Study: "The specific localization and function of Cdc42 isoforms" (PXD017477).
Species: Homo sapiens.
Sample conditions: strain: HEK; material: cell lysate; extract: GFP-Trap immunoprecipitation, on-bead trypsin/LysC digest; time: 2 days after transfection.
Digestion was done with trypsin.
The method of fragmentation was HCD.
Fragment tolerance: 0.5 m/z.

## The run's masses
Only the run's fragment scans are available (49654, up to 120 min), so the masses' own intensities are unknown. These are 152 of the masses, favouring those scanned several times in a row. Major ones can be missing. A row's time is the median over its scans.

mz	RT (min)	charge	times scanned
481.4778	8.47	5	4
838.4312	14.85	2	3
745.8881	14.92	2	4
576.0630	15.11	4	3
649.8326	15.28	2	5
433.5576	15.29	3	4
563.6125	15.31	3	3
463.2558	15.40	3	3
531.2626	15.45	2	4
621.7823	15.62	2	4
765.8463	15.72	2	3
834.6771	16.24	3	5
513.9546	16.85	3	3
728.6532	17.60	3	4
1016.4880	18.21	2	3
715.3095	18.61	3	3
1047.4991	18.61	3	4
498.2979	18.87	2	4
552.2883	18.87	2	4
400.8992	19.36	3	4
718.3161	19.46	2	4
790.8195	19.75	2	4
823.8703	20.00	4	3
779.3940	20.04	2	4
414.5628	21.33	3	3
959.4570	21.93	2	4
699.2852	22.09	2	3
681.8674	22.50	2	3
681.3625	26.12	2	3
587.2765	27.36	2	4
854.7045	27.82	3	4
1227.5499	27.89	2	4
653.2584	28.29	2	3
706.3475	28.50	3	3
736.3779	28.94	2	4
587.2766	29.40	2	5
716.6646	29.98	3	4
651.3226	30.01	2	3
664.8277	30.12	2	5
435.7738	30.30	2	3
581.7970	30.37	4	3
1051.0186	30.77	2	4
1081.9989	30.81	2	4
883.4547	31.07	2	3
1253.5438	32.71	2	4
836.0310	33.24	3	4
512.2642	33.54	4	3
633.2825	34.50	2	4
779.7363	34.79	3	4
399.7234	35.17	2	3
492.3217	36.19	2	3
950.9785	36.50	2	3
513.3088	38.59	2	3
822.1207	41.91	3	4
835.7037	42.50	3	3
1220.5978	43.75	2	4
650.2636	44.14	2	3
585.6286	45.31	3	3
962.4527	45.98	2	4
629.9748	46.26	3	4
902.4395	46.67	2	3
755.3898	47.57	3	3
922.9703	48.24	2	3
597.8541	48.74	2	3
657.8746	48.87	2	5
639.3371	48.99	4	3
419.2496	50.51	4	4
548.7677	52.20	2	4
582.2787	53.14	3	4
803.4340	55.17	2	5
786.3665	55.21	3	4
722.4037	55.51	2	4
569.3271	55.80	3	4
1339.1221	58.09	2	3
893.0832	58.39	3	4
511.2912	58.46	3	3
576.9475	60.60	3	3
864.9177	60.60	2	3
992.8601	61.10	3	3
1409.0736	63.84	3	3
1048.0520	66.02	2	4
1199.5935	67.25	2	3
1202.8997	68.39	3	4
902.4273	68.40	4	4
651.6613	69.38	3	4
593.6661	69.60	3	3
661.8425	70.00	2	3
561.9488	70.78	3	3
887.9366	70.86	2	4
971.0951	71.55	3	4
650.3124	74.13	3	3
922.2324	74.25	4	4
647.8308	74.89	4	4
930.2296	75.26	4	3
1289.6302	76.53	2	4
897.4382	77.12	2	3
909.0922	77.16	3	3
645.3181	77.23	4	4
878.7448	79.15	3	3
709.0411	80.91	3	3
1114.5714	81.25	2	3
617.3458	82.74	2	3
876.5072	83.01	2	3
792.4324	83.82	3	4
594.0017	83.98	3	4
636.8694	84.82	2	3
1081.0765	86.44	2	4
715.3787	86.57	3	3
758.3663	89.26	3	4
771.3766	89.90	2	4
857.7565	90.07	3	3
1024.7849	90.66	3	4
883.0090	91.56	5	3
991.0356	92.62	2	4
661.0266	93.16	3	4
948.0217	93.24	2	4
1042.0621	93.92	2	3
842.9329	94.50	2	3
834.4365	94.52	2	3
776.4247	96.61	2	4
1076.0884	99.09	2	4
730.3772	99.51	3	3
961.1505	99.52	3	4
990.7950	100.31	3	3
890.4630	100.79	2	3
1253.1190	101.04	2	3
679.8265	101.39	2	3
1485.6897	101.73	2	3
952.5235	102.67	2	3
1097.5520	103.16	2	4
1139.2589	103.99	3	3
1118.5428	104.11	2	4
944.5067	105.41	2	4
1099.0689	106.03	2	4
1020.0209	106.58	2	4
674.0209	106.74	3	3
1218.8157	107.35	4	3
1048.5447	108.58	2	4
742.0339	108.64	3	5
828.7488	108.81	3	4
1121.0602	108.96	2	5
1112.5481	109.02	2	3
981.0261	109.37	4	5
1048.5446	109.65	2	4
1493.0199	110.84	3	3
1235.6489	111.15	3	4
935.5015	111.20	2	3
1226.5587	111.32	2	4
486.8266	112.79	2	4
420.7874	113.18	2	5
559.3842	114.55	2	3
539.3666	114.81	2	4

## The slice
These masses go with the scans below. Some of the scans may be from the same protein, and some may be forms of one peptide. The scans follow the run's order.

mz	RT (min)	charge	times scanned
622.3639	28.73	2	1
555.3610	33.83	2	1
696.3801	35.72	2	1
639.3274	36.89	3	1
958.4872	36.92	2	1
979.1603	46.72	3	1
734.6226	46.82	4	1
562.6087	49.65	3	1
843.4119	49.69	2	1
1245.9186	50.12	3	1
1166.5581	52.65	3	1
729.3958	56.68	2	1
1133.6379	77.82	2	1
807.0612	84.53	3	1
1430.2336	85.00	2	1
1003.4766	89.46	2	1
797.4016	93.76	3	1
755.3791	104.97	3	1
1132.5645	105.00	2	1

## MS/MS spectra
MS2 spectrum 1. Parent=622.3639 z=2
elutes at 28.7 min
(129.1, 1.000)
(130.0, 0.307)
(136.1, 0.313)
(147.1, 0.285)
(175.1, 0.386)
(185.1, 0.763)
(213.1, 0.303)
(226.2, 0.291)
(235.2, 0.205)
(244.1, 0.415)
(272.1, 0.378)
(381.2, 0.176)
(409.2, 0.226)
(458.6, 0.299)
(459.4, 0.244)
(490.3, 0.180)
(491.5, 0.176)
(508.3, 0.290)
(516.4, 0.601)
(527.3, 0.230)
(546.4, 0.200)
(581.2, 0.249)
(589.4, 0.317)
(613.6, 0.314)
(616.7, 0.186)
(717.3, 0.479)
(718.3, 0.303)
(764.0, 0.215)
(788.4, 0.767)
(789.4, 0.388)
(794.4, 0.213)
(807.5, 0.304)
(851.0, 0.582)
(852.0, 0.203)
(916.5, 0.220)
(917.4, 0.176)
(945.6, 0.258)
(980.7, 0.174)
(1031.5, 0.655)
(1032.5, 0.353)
Assigned peaks: y1 175.1 | y4 490.3 | y5 589.4 | y6 717.3 | y7 788.4 | y8 916.5 | y9 1031.5 | y9^2 516.4 | b2 213.1 | b5 527.3 | a2 185.1 | prec-18^2 613.6 | y7+i 789.4 | y9+i 1032.5
Leading candidate: LVDKAQVLVCR, probable, 90%
Source protein: Exportin-6 (XPO6, Q96QU8)

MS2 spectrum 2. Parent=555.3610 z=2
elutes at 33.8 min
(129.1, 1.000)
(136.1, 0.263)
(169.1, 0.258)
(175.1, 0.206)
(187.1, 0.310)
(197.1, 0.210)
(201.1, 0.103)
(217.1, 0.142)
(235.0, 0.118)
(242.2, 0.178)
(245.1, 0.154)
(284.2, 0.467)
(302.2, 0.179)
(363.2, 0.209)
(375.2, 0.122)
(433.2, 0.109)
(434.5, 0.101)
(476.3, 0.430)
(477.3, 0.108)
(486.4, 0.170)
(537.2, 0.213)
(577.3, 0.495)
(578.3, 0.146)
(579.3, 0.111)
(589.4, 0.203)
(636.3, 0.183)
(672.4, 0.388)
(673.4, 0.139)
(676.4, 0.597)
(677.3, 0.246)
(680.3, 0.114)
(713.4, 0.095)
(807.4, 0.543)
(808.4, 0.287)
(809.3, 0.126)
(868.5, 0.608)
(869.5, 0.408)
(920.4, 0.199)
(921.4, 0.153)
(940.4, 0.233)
Assigned peaks: y8 868.5 | b2 242.2 | b8 807.4 | y1-18 129.1 | b7-18 676.4 | b8+i 808.4 | y8+i 869.5
Leading candidate: KLNIGPAIRK, possible, 60%
Source protein: Protein boule-like (BOLL, Q8N9W6), if the peptide is right

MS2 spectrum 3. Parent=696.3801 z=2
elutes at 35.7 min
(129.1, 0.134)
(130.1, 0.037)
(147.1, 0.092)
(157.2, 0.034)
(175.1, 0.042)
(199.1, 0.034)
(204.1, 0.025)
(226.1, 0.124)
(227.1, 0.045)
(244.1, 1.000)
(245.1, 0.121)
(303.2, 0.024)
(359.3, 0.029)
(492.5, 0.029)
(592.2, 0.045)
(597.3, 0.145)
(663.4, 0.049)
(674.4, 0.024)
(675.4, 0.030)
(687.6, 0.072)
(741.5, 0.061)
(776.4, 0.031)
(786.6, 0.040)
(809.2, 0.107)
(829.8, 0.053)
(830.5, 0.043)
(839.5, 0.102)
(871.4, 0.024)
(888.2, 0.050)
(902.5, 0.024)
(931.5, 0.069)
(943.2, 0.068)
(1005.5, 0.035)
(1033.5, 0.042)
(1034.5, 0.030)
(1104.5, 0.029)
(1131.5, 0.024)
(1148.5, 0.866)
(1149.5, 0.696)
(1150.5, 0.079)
Assigned peaks: y1 147.1 | y9 1148.5 | y5-18 597.3 | a1 or y1-18 129.1 | b2-18 or y2-18 226.1 | y2 or b2 244.1 | prec-18^2 687.6 | y9+i 1149.5
Leading candidate: RSLYKEELEPK, probable, 90%
Source protein: Protein O-linked-mannose beta-1,2-N-acetylglucosaminyltransferase 1 (POMGNT1, Q8WZA1)

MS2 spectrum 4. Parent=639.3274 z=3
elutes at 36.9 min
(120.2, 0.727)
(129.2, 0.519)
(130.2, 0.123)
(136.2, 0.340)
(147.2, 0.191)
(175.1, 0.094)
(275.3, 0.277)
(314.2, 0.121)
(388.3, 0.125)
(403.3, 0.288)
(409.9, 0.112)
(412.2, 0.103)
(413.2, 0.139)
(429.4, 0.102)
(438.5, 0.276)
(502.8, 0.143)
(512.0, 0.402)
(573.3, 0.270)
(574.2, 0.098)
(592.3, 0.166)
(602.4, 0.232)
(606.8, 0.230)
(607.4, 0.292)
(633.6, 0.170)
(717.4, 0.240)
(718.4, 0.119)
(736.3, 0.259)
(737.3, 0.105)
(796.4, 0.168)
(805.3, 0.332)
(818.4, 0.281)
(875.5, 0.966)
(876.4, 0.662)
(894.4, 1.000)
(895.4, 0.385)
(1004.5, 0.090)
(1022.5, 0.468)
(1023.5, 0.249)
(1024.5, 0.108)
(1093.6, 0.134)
Assigned peaks: y1 147.2 | y2 275.3 | y3 388.3 | y5 602.4 | y6 717.4 | y7 818.4 | y7^2 409.9 | y8 875.5 | y8^2 438.5 | y9 1022.5 | y9^2 512.0 | y10 1093.6 | b5 573.3 | b6 736.3 | b7^2 412.2 | y8-18^2 429.4 | y9-18 1004.5 | y9-18^2 502.8 | b7-18 805.3 | b8 or y16^2 894.4 | prec-18^3 633.6 | immonium F 120.2 | immonium Y 136.2 | b5+i 574.2 | y6+i 718.4 | b6+i 737.3 | y8+i 876.4 | y9+i 1023.5
Leading candidate: KEEADYSAFGTDTLIKK, confident, 99%
Source protein: Partitioning defective 6 homolog beta (PARD6B, Q9BYG5)

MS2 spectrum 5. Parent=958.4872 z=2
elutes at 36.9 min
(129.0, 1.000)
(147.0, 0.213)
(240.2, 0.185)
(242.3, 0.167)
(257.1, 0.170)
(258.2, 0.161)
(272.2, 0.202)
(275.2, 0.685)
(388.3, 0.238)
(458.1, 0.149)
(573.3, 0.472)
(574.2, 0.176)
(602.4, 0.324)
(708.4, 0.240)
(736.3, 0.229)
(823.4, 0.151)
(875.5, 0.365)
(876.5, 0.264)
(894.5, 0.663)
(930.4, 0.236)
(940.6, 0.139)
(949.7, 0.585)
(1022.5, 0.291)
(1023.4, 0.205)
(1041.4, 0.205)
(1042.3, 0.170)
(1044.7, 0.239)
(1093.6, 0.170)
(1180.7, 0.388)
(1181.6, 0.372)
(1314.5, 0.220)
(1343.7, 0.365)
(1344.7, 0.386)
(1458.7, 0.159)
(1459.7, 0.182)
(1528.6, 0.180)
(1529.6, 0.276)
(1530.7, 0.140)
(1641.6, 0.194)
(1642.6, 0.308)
The same neutral mass as scan 4, at another charge and at about the same time. Shared peaks include that scan's b6, y1, y2, y3, y5, y8, y9 and y10.
Assigned peaks: y1 147.0 | y2 275.2 | y3 388.3 | y5 602.4 | y8 875.5 | y9 1022.5 | y10 1093.6 | y11 1180.7 | y12 1343.7 | y13 1458.7 | y14 1529.6 | y16^2 894.5 | b4 458.1 | b5 573.3 | b6 736.3 | b7 823.4 | b9 1041.4 | b12 1314.5 | b14 1528.6 | b15 1641.6 | y1-18 129.0 | y2-18 257.1 | b2-18 240.2 | a6 or b13^2 708.4 | prec-18^2 949.7 | b5+i 574.2 | y8+i 876.5 | b9+i 1042.3 | y12+i 1344.7 | y14+i 1530.7
Leading candidate: KEEADYSAFGTDTLIKK, confident, 99%
Source protein: Partitioning defective 6 homolog beta (PARD6B, Q9BYG5)

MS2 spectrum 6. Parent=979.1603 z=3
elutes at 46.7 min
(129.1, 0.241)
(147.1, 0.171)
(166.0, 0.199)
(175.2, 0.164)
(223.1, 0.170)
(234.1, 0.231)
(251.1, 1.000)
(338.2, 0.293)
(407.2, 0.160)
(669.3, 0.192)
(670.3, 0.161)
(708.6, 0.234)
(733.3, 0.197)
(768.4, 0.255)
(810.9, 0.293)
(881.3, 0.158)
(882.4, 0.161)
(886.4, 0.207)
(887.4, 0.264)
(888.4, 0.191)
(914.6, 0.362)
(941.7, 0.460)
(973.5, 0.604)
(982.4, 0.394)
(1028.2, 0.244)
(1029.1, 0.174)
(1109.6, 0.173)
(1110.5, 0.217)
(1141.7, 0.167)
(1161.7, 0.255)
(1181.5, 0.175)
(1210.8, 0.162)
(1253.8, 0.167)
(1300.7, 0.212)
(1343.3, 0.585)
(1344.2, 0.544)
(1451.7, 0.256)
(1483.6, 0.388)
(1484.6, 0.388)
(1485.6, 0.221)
Assigned peaks: y1 147.1 | y3 407.2 | y5 669.3 | y8 982.4 | y9 1110.5 | y10 1181.5 | y12^2 708.6 | y16^2 886.4 | y17^2 914.6 | y19^2 1028.2 | y21^2 1141.7 | y25^2 1343.3 | y26^3 941.7 | b2 251.1 | b3 338.2 | b7 768.4 | b8 881.3 | y1-18 129.1 | y11-18 1300.7 | b2-17 234.1 | a2 223.1 | prec-18^3 973.5
Leading candidate: LHSTSQNINLGPSGNPHAKPTDFDFLK, confident, 99%
Source protein: Serine/threonine-protein kinase Sgk3 (SGK3, Q96BR1)

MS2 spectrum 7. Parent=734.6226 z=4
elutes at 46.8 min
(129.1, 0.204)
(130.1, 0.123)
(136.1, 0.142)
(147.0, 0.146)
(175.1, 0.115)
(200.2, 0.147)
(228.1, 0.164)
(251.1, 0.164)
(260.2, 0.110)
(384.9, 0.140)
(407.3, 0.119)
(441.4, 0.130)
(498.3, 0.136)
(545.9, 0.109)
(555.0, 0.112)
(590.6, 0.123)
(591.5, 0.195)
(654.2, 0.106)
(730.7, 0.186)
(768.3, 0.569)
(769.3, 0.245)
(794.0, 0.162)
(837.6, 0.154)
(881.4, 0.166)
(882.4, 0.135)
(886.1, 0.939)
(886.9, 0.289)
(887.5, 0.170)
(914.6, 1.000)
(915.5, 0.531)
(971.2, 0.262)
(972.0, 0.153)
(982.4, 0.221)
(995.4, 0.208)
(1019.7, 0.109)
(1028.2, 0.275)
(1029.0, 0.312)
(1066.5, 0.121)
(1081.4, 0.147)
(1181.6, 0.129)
The same neutral mass as scan 6, at another charge and at about the same time. Shared peaks include scan 6's b8, y1, y3, y8, y10, y16^2, y17^2 and y19^2.
Assigned peaks: y1 147.0 | y2 260.2 | y3 407.3 | y8 982.4 | y10 1181.6 | y10^2 591.5 | y14^2 794.0 | y15^2 837.6 | y16^2 886.1 | y17^2 914.6 | y18^2 971.2 | y19^2 1028.2 | b2 251.1 | b6 654.2 | b7 768.3 | b7^2 384.9 | b8 881.4 | b8^2 441.4 | b9 995.4 | b9^2 498.3 | b10^2 555.0 | y1-18 129.1 | b7+i 769.3
Leading candidate: LHSTSQNINLGPSGNPHAKPTDFDFLK, confident, 99%
Source protein: Serine/threonine-protein kinase Sgk3 (SGK3, Q96BR1)

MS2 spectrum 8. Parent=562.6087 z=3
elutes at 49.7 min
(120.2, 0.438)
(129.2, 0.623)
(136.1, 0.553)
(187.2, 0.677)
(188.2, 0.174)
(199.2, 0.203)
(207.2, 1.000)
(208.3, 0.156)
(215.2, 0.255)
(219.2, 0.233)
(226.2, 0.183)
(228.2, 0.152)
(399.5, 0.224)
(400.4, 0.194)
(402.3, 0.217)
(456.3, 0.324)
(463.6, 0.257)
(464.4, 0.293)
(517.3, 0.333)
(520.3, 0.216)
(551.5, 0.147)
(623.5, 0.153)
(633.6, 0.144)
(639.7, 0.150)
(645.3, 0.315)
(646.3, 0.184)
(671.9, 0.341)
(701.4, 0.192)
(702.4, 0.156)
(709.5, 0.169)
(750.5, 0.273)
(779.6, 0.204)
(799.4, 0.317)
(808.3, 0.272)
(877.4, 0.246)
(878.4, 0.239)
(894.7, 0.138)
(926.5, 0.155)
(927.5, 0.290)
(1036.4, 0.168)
Assigned peaks: y3 402.3 | y4 517.3 | y5 645.3 | y6 808.3 | y8 1036.4 | y10^2 633.6 | y12^2 750.5 | b2 187.2 | immonium F 120.2 | immonium Y 136.1
Leading candidate: ADFSTKDIYQDLNR, confident, 99%
Source protein: DNA mismatch repair protein Msh2 (MSH2, P43246)

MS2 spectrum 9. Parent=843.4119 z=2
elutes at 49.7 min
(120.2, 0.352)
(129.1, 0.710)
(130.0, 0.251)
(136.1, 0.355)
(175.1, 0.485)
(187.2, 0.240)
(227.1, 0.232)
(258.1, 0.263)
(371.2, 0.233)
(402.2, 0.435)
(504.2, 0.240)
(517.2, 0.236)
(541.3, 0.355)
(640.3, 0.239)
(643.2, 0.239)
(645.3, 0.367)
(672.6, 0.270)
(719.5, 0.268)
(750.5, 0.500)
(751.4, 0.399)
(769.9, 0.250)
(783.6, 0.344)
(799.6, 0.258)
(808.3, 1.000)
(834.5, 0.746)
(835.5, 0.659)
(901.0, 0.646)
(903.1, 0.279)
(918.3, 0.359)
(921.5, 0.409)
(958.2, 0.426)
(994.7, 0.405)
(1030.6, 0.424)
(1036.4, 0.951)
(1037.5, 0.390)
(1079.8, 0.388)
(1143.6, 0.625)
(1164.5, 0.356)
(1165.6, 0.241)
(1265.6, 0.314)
Same neutral mass as scan 8, in a different charge state and at about the same time. Shared peaks include scan 8's y3, y4, y5, y6, y8 and y12^2.
Assigned peaks: y1 175.1 | y3 402.2 | y4 517.2 | y5 645.3 | y6 808.3 | y7 921.5 | y8 1036.4 | y9 1164.5 | y10 1265.6 | y12^2 750.5 | b11^2 643.2 | b5-18 504.2 | prec-18^2 834.5 | immonium F 120.2 | immonium Y 136.1 | y8+i 1037.5 | y9+i 1165.6
Leading candidate: ADFSTKDIYQDLNR, confident, 99%
Source protein: DNA mismatch repair protein Msh2 (MSH2, P43246)

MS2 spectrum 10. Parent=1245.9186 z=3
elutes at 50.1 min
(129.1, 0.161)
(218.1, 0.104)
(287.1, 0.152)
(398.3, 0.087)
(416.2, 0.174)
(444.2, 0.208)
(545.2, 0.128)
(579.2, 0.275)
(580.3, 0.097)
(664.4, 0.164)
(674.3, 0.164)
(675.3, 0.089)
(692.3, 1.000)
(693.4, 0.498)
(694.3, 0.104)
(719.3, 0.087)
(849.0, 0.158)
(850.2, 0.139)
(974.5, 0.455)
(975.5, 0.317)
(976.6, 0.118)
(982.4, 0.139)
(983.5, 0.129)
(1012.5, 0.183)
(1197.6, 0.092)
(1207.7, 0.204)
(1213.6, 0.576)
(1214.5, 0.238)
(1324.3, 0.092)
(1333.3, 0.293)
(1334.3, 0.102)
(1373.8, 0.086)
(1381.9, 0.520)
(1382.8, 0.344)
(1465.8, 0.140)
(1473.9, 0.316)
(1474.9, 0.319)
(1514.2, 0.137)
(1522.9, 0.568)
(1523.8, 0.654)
Assigned peaks: y2 218.1 | y4 444.2 | y5 545.2 | y6 674.3 | y10 1012.5 | y16^2 849.0 | y25^2 1333.3 | y26^2 1381.9 | y29^2 1522.9 | b3 287.1 | b4 416.2 | b5 579.2 | b6 692.3 | b9 974.5 | b22^2 1197.6 | y1-18 129.1 | y25-18^2 1324.3 | a6 664.4 | y28^2 or y29-98^2 1473.9 | y29-17^2 or y29-18^2 1514.2 | prec-98^3 1213.6 | b5+i 580.3 | b6+i 693.4 | b9+i 975.5
Leading candidate: TGKEYIPGQPPLSQSSDSS[Phospho]PTRNSEPAGLETPEAK, possible, 45% or TGKEYIPGQPPLSQSSDS[Phospho]SPTRNSEPAGLETPEAK, unlikely, 15% or TGKEYIPGQPPLSQSS[Phospho]DSSPTRNSEPAGLETPEAK, unlikely, 10% or TGKEYIPGQPPLS[Phospho]QSSDSSPTRNSEPAGLETPEAK, unlikely, 5%
The fragments leave the site open.
Source protein: Bifunctional glutamate/proline--tRNA ligase (EPRS1, P07814), if the peptide is right

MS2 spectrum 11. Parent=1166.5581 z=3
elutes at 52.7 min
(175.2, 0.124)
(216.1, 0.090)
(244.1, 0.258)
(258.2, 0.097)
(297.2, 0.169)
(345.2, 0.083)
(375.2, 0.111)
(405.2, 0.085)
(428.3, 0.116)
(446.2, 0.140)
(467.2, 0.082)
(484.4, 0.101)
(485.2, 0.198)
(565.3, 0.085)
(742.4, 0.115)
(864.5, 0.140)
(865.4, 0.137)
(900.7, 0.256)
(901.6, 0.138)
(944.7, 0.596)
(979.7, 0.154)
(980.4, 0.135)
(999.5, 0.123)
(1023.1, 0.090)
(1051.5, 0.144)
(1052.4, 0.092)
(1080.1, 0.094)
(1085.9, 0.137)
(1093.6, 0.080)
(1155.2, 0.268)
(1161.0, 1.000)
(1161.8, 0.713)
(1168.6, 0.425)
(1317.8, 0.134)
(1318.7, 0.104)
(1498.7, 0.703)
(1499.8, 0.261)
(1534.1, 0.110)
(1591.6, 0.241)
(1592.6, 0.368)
Assigned peaks: y1 175.2 | y4 565.3 | y7 864.5 | y8 979.7 | y27^2 1534.1 | y27^3 1023.1 | y29^3 1085.9 | b2 244.1 | b3 345.2 | b19^2 1051.5 | b24^2 1317.8 | b5-18 485.2 | a2 216.1 | b18^2 or y26^3 999.5 | prec-18^3 1161.0
Leading candidate: NETSAPFKERPTPSLNNNCTTSEDSLVLYNR, probable, 90%
Source protein: Bifunctional glutamate/proline--tRNA ligase (EPRS1, P07814)

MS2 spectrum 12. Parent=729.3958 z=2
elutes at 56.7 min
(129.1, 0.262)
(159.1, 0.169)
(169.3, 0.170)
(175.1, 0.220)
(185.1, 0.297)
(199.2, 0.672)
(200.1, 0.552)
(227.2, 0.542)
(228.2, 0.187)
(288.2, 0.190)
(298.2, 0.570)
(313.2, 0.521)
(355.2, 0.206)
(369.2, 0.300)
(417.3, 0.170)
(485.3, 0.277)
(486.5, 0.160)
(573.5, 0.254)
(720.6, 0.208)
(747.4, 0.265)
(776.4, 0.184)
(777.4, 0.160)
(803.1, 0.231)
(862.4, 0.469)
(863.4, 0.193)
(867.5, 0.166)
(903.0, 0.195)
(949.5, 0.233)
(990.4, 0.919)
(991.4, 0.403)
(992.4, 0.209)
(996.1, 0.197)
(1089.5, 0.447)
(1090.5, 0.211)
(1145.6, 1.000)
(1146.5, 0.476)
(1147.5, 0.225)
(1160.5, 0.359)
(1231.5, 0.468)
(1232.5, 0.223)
Assigned peaks: y1 175.1 | y2 288.2 | y3 417.3 | y6 747.4 | y7 862.4 | y8 990.4 | y9 1089.5 | y10 1160.5 | y11 1231.5 | b2 227.2 | b3 298.2 | b4 369.2 | a2 199.2 | prec-18^2 720.6 | y7+i 863.4 | y8+i 991.4 | y9+i 1090.5 | y11+i 1232.5
Leading candidate: LLAAVQDQCVEIR, probable, 90%
Source protein: NBAS subunit of NRZ tethering complex (NBAS, A2RRP1)

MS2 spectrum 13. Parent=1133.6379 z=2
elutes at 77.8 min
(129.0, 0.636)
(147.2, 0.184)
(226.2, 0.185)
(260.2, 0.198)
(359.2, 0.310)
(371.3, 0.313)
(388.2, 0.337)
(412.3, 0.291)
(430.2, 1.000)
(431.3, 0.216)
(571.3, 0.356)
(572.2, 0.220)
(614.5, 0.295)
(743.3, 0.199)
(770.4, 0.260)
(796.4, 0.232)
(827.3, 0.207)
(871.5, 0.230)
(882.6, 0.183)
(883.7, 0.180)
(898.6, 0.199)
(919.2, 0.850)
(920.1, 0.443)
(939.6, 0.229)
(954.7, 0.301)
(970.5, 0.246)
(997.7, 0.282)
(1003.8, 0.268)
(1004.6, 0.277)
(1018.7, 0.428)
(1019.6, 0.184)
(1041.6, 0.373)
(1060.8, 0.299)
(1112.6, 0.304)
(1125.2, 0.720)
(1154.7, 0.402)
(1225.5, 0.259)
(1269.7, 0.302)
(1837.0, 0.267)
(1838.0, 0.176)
Assigned peaks: y1 147.2 | y2 260.2 | y3 388.2 | y5 614.5 | y6 743.3 | y7 871.5 | y8 970.5 | y9 1041.6 | y10 1154.7 | y11 1269.7 | y16 1837.0 | y16^2 919.2 | y17^2 954.7 | y18^2 1018.7 | b3 359.2 | b4 430.2 | b7 770.4 | b8 898.6 | b9 997.7 | b10 1112.6 | b11 1225.5 | b19^2 1060.8 | y1-18 129.0 | b4-18 412.3 | b4+i 431.3 | y16+i 1838.0
Leading candidate: TEKAPKDQVDIAVQELLQLK, confident, 99%
Source protein: Bifunctional glutamate/proline--tRNA ligase (EPRS1, P07814)

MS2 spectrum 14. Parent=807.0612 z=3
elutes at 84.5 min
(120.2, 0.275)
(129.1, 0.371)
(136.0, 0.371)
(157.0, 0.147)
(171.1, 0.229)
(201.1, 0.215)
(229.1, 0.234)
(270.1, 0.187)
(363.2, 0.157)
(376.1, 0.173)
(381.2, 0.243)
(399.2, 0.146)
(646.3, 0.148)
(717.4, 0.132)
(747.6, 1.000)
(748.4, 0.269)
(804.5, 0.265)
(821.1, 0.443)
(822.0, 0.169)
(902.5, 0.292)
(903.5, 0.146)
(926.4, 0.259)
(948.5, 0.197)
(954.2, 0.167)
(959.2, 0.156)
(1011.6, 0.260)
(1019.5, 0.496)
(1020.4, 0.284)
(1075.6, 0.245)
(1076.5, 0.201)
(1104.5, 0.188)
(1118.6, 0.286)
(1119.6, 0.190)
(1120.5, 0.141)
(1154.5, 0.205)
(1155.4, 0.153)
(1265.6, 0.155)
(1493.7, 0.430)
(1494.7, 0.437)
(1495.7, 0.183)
Assigned peaks: y5 646.3 | y6 717.4 | y7 804.5 | y9 1019.5 | y10 1118.6 | y11 1265.6 | y13 1493.7 | y13^2 747.6 | y14^2 821.1 | y15^2 902.5 | y16^2 954.2 | y18^2 1075.6 | b2 171.1 | b3 270.1 | b4 399.2 | b8 926.4 | b10 1154.5 | y1-18 129.1 | b4-18 381.2 | immonium F 120.2 | immonium Y 136.0 | y9+i 1020.4 | y10+i 1119.6 | b10+i 1155.4 | y13+i 1494.7
Leading candidate: LGVENCYFPMFVSQSALEKEK, probable, 90%
Source protein: Bifunctional glutamate/proline--tRNA ligase (EPRS1, P07814)

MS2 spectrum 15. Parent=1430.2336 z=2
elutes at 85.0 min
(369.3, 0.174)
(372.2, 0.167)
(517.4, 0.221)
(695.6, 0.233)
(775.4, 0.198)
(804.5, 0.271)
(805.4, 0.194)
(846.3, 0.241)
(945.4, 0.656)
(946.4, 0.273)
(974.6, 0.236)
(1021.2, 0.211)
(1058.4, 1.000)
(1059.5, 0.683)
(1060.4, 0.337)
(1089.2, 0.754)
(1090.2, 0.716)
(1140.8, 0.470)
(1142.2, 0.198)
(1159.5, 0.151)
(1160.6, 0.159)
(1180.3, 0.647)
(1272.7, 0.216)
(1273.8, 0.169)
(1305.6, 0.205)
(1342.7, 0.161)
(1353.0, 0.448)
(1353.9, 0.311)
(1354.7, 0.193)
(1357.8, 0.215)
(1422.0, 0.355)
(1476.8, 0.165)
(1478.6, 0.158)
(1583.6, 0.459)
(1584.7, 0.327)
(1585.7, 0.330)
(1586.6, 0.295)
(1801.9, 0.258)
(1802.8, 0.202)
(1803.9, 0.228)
Assigned peaks: y5 517.4 | y8 804.5 | y10 974.6 | y17 1801.9 | b7 775.4 | b8 846.3 | b9 945.4 | b10 1058.4 | prec-17^2 1422.0 | b9+i 946.4 | b10+i 1059.5 | y17+i 1802.8
Leading candidate: KGEQMNSAVLPEMENQVAVSSLSAVIK, probable, 90%
Source protein: DNA mismatch repair protein Msh2 (MSH2, P43246)

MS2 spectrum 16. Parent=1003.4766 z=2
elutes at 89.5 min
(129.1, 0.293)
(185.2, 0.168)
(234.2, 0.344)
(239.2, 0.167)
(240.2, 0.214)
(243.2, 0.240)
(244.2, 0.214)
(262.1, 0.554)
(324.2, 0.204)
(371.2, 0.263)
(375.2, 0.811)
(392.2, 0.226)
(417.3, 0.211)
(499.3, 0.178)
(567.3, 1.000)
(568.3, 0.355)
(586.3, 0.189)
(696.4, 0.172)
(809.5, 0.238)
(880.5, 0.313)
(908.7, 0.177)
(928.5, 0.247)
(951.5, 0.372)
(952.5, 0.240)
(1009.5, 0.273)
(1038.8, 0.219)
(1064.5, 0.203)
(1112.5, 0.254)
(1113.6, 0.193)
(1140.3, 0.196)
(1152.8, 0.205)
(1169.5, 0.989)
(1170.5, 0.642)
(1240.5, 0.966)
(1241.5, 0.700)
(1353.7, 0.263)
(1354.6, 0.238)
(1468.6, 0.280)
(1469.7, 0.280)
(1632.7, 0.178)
Assigned peaks: y3 417.3 | y9 1009.5 | y10 1112.5 | y11 1169.5 | y12 1240.5 | y13 1353.7 | y14 1468.6 | b2 262.1 | b3 375.2 | y4-17 499.3 | a2 234.2 | a7 809.5 | y10+i 1113.6 | y11+i 1170.5 | y12+i 1241.5 | y13+i 1354.6 | y14+i 1469.7
Leading candidate: NFLYDIAGCSGTFTVQNR, probable, 90%
Source protein: GMP synthase [glutamine-hydrolyzing] (GMPS, P49915)

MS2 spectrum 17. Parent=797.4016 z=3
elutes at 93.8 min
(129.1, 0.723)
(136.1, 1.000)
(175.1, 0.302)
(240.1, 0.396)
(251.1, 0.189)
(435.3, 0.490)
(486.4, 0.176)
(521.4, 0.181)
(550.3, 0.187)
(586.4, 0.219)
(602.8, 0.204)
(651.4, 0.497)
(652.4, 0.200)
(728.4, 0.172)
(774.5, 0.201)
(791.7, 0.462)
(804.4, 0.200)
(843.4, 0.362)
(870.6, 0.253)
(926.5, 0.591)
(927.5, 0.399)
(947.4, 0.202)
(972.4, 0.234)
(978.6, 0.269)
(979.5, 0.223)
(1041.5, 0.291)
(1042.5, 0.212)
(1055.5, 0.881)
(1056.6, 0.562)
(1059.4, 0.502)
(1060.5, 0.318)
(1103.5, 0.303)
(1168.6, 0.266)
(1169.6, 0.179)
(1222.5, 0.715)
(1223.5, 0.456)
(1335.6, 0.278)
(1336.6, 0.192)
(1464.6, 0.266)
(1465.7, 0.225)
Assigned peaks: y1 175.1 | y3 435.3 | y4 550.3 | y5 651.4 | y7 926.5 | y8 1055.5 | y9 1168.6 | y12^2 774.5 | b6 728.4 | b7 843.4 | b8 972.4 | b9 1059.4 | b10 1222.5 | b11 1335.6 | b12 1464.6 | b14^2 870.6 | b16^2 978.6 | b9-18 1041.5 | b9-18^2 521.4 | b10-18^2 602.8 | b4 or b8^2 486.4 | prec-18^3 791.7 | immonium Y 136.1 | y5+i 652.4 | y7+i 927.5 | b9-18+i 1042.5 | y8+i 1056.6 | b9+i 1060.5 | y9+i 1169.6 | b10+i 1223.5 | b11+i 1336.6 | b12+i 1465.7
Leading candidate: SRLEELDESYIEKFTDFLR, confident, 99%
Source protein: Exportin-6 (XPO6, Q96QU8)

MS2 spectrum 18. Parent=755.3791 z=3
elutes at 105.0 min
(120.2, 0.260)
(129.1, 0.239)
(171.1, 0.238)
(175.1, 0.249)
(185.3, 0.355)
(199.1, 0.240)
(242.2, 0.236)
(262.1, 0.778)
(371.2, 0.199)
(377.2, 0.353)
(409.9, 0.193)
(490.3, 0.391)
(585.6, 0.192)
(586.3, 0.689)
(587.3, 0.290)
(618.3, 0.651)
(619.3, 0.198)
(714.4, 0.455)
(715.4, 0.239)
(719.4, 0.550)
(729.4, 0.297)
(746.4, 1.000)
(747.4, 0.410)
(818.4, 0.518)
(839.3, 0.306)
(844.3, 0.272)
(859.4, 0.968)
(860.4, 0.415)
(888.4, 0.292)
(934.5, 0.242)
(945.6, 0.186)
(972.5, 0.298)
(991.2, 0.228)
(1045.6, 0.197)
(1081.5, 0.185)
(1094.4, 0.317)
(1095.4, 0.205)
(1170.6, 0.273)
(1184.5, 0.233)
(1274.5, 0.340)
Assigned peaks: y1 175.1 | y2 262.1 | y3 377.2 | y4 490.3 | y5 618.3 | y6 746.4 | y7 859.4 | y8 972.5 | y10 1170.6 | y10^2 586.3 | y14^2 839.3 | b2 171.1 | b8 844.3 | b10 1094.4 | b16^2 888.4 | b19^2 1045.6 | y6-17 729.4 | b12-18 1274.5 | immonium F 120.2 | y5+i 619.3 | y6+i 747.4 | y7+i 860.4 | b10+i 1095.4
Leading candidate: IGSSELQEFCPTILQQLDSR, probable, 90%
Source protein: Metal cation symporter ZIP14 (SLC39A14, Q15043)

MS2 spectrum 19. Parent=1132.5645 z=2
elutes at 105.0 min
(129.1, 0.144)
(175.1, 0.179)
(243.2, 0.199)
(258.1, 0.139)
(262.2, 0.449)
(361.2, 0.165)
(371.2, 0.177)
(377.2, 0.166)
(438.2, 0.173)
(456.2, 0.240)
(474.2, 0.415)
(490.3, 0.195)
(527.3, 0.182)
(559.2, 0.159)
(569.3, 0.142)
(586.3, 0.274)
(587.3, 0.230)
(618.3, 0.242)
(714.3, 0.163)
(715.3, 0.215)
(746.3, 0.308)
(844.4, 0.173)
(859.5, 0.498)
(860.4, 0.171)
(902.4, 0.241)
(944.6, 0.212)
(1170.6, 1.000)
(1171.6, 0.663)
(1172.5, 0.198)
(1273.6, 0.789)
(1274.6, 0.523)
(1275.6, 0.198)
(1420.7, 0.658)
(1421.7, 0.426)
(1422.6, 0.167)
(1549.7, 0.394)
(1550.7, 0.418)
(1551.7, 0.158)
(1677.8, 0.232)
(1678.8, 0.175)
Same neutral mass as scan 18, in a different charge state and at about the same time. Recurring here: that scan's y2, y3, y4, y5, y6, y7, y10 and y10^2.
Assigned peaks: y1 175.1 | y2 262.2 | y3 377.2 | y4 490.3 | y5 618.3 | y6 746.3 | y7 859.5 | y10 1170.6 | y10^2 586.3 | y11 1273.6 | y12 1420.7 | y13 1549.7 | y14 1677.8 | b3 258.1 | b5 474.2 | b6 587.3 | b7 715.3 | b8 844.4 | b5-18 456.2 | b6-18 569.3 | a6 559.2 | y7+i 860.4 | y10+i 1171.6 | y11+i 1274.6 | y12+i 1421.7 | y13+i 1550.7 | y14+i 1678.8
Leading candidate: IGSSELQEFCPTILQQLDSR, probable, 90%
Source protein: Metal cation symporter ZIP14 (SLC39A14, Q15043)

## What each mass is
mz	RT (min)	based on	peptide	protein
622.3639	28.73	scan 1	LVDKAQVLVCR	XPO6
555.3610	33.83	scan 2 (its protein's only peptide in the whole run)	KLNIGPAIRK (uncertain)	BOLL, if the peptide is right (rests on one peptide)
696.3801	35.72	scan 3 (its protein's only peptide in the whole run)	RSLYKEELEPK	POMGNT1 (rests on one peptide)
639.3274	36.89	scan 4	KEEADYSAFGTDTLIKK	PARD6B
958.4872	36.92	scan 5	KEEADYSAFGTDTLIKK	PARD6B
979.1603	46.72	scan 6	LHSTSQNINLGPSGNPHAKPTDFDFLK	SGK3
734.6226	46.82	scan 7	LHSTSQNINLGPSGNPHAKPTDFDFLK	SGK3
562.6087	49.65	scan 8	ADFSTKDIYQDLNR	MSH2
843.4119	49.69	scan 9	ADFSTKDIYQDLNR	MSH2
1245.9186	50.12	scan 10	TGKEYIPGQPPLSQSSDSS[Phospho]PTRNSEPAGLETPEAK (only a guess)	EPRS1, if the peptide is right
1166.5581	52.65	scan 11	NETSAPFKERPTPSLNNNCTTSEDSLVLYNR	EPRS1
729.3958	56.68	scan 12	LLAAVQDQCVEIR	NBAS
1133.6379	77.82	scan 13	TEKAPKDQVDIAVQELLQLK	EPRS1
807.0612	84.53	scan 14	LGVENCYFPMFVSQSALEKEK	EPRS1
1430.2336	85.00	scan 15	KGEQMNSAVLPEMENQVAVSSLSAVIK	MSH2
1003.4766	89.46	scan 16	NFLYDIAGCSGTFTVQNR	GMPS
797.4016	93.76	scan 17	SRLEELDESYIEKFTDFLR	XPO6
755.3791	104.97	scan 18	IGSSELQEFCPTILQQLDSR	SLC39A14
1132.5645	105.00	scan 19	IGSSELQEFCPTILQQLDSR	SLC39A14

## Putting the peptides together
- Scans 1 and 17: 2 peptides of Exportin-6 (XPO6, Q96QU8). These scans cover residues 358-376 and 714-724 of its 1125 residues.
- Scans 8, 9 and 15: 2 peptides of DNA mismatch repair protein Msh2 (MSH2, P43246). These scans cover residues 230-243 and 249-275 of its 934 residues.
- Scans 11, 13 and 14: 3 peptides of Bifunctional glutamate/proline--tRNA ligase (EPRS1, P07814). These scans cover residues 726-756, 920-939 and 1071-1091 of its 1512 residues. Scan 10 may belong here too.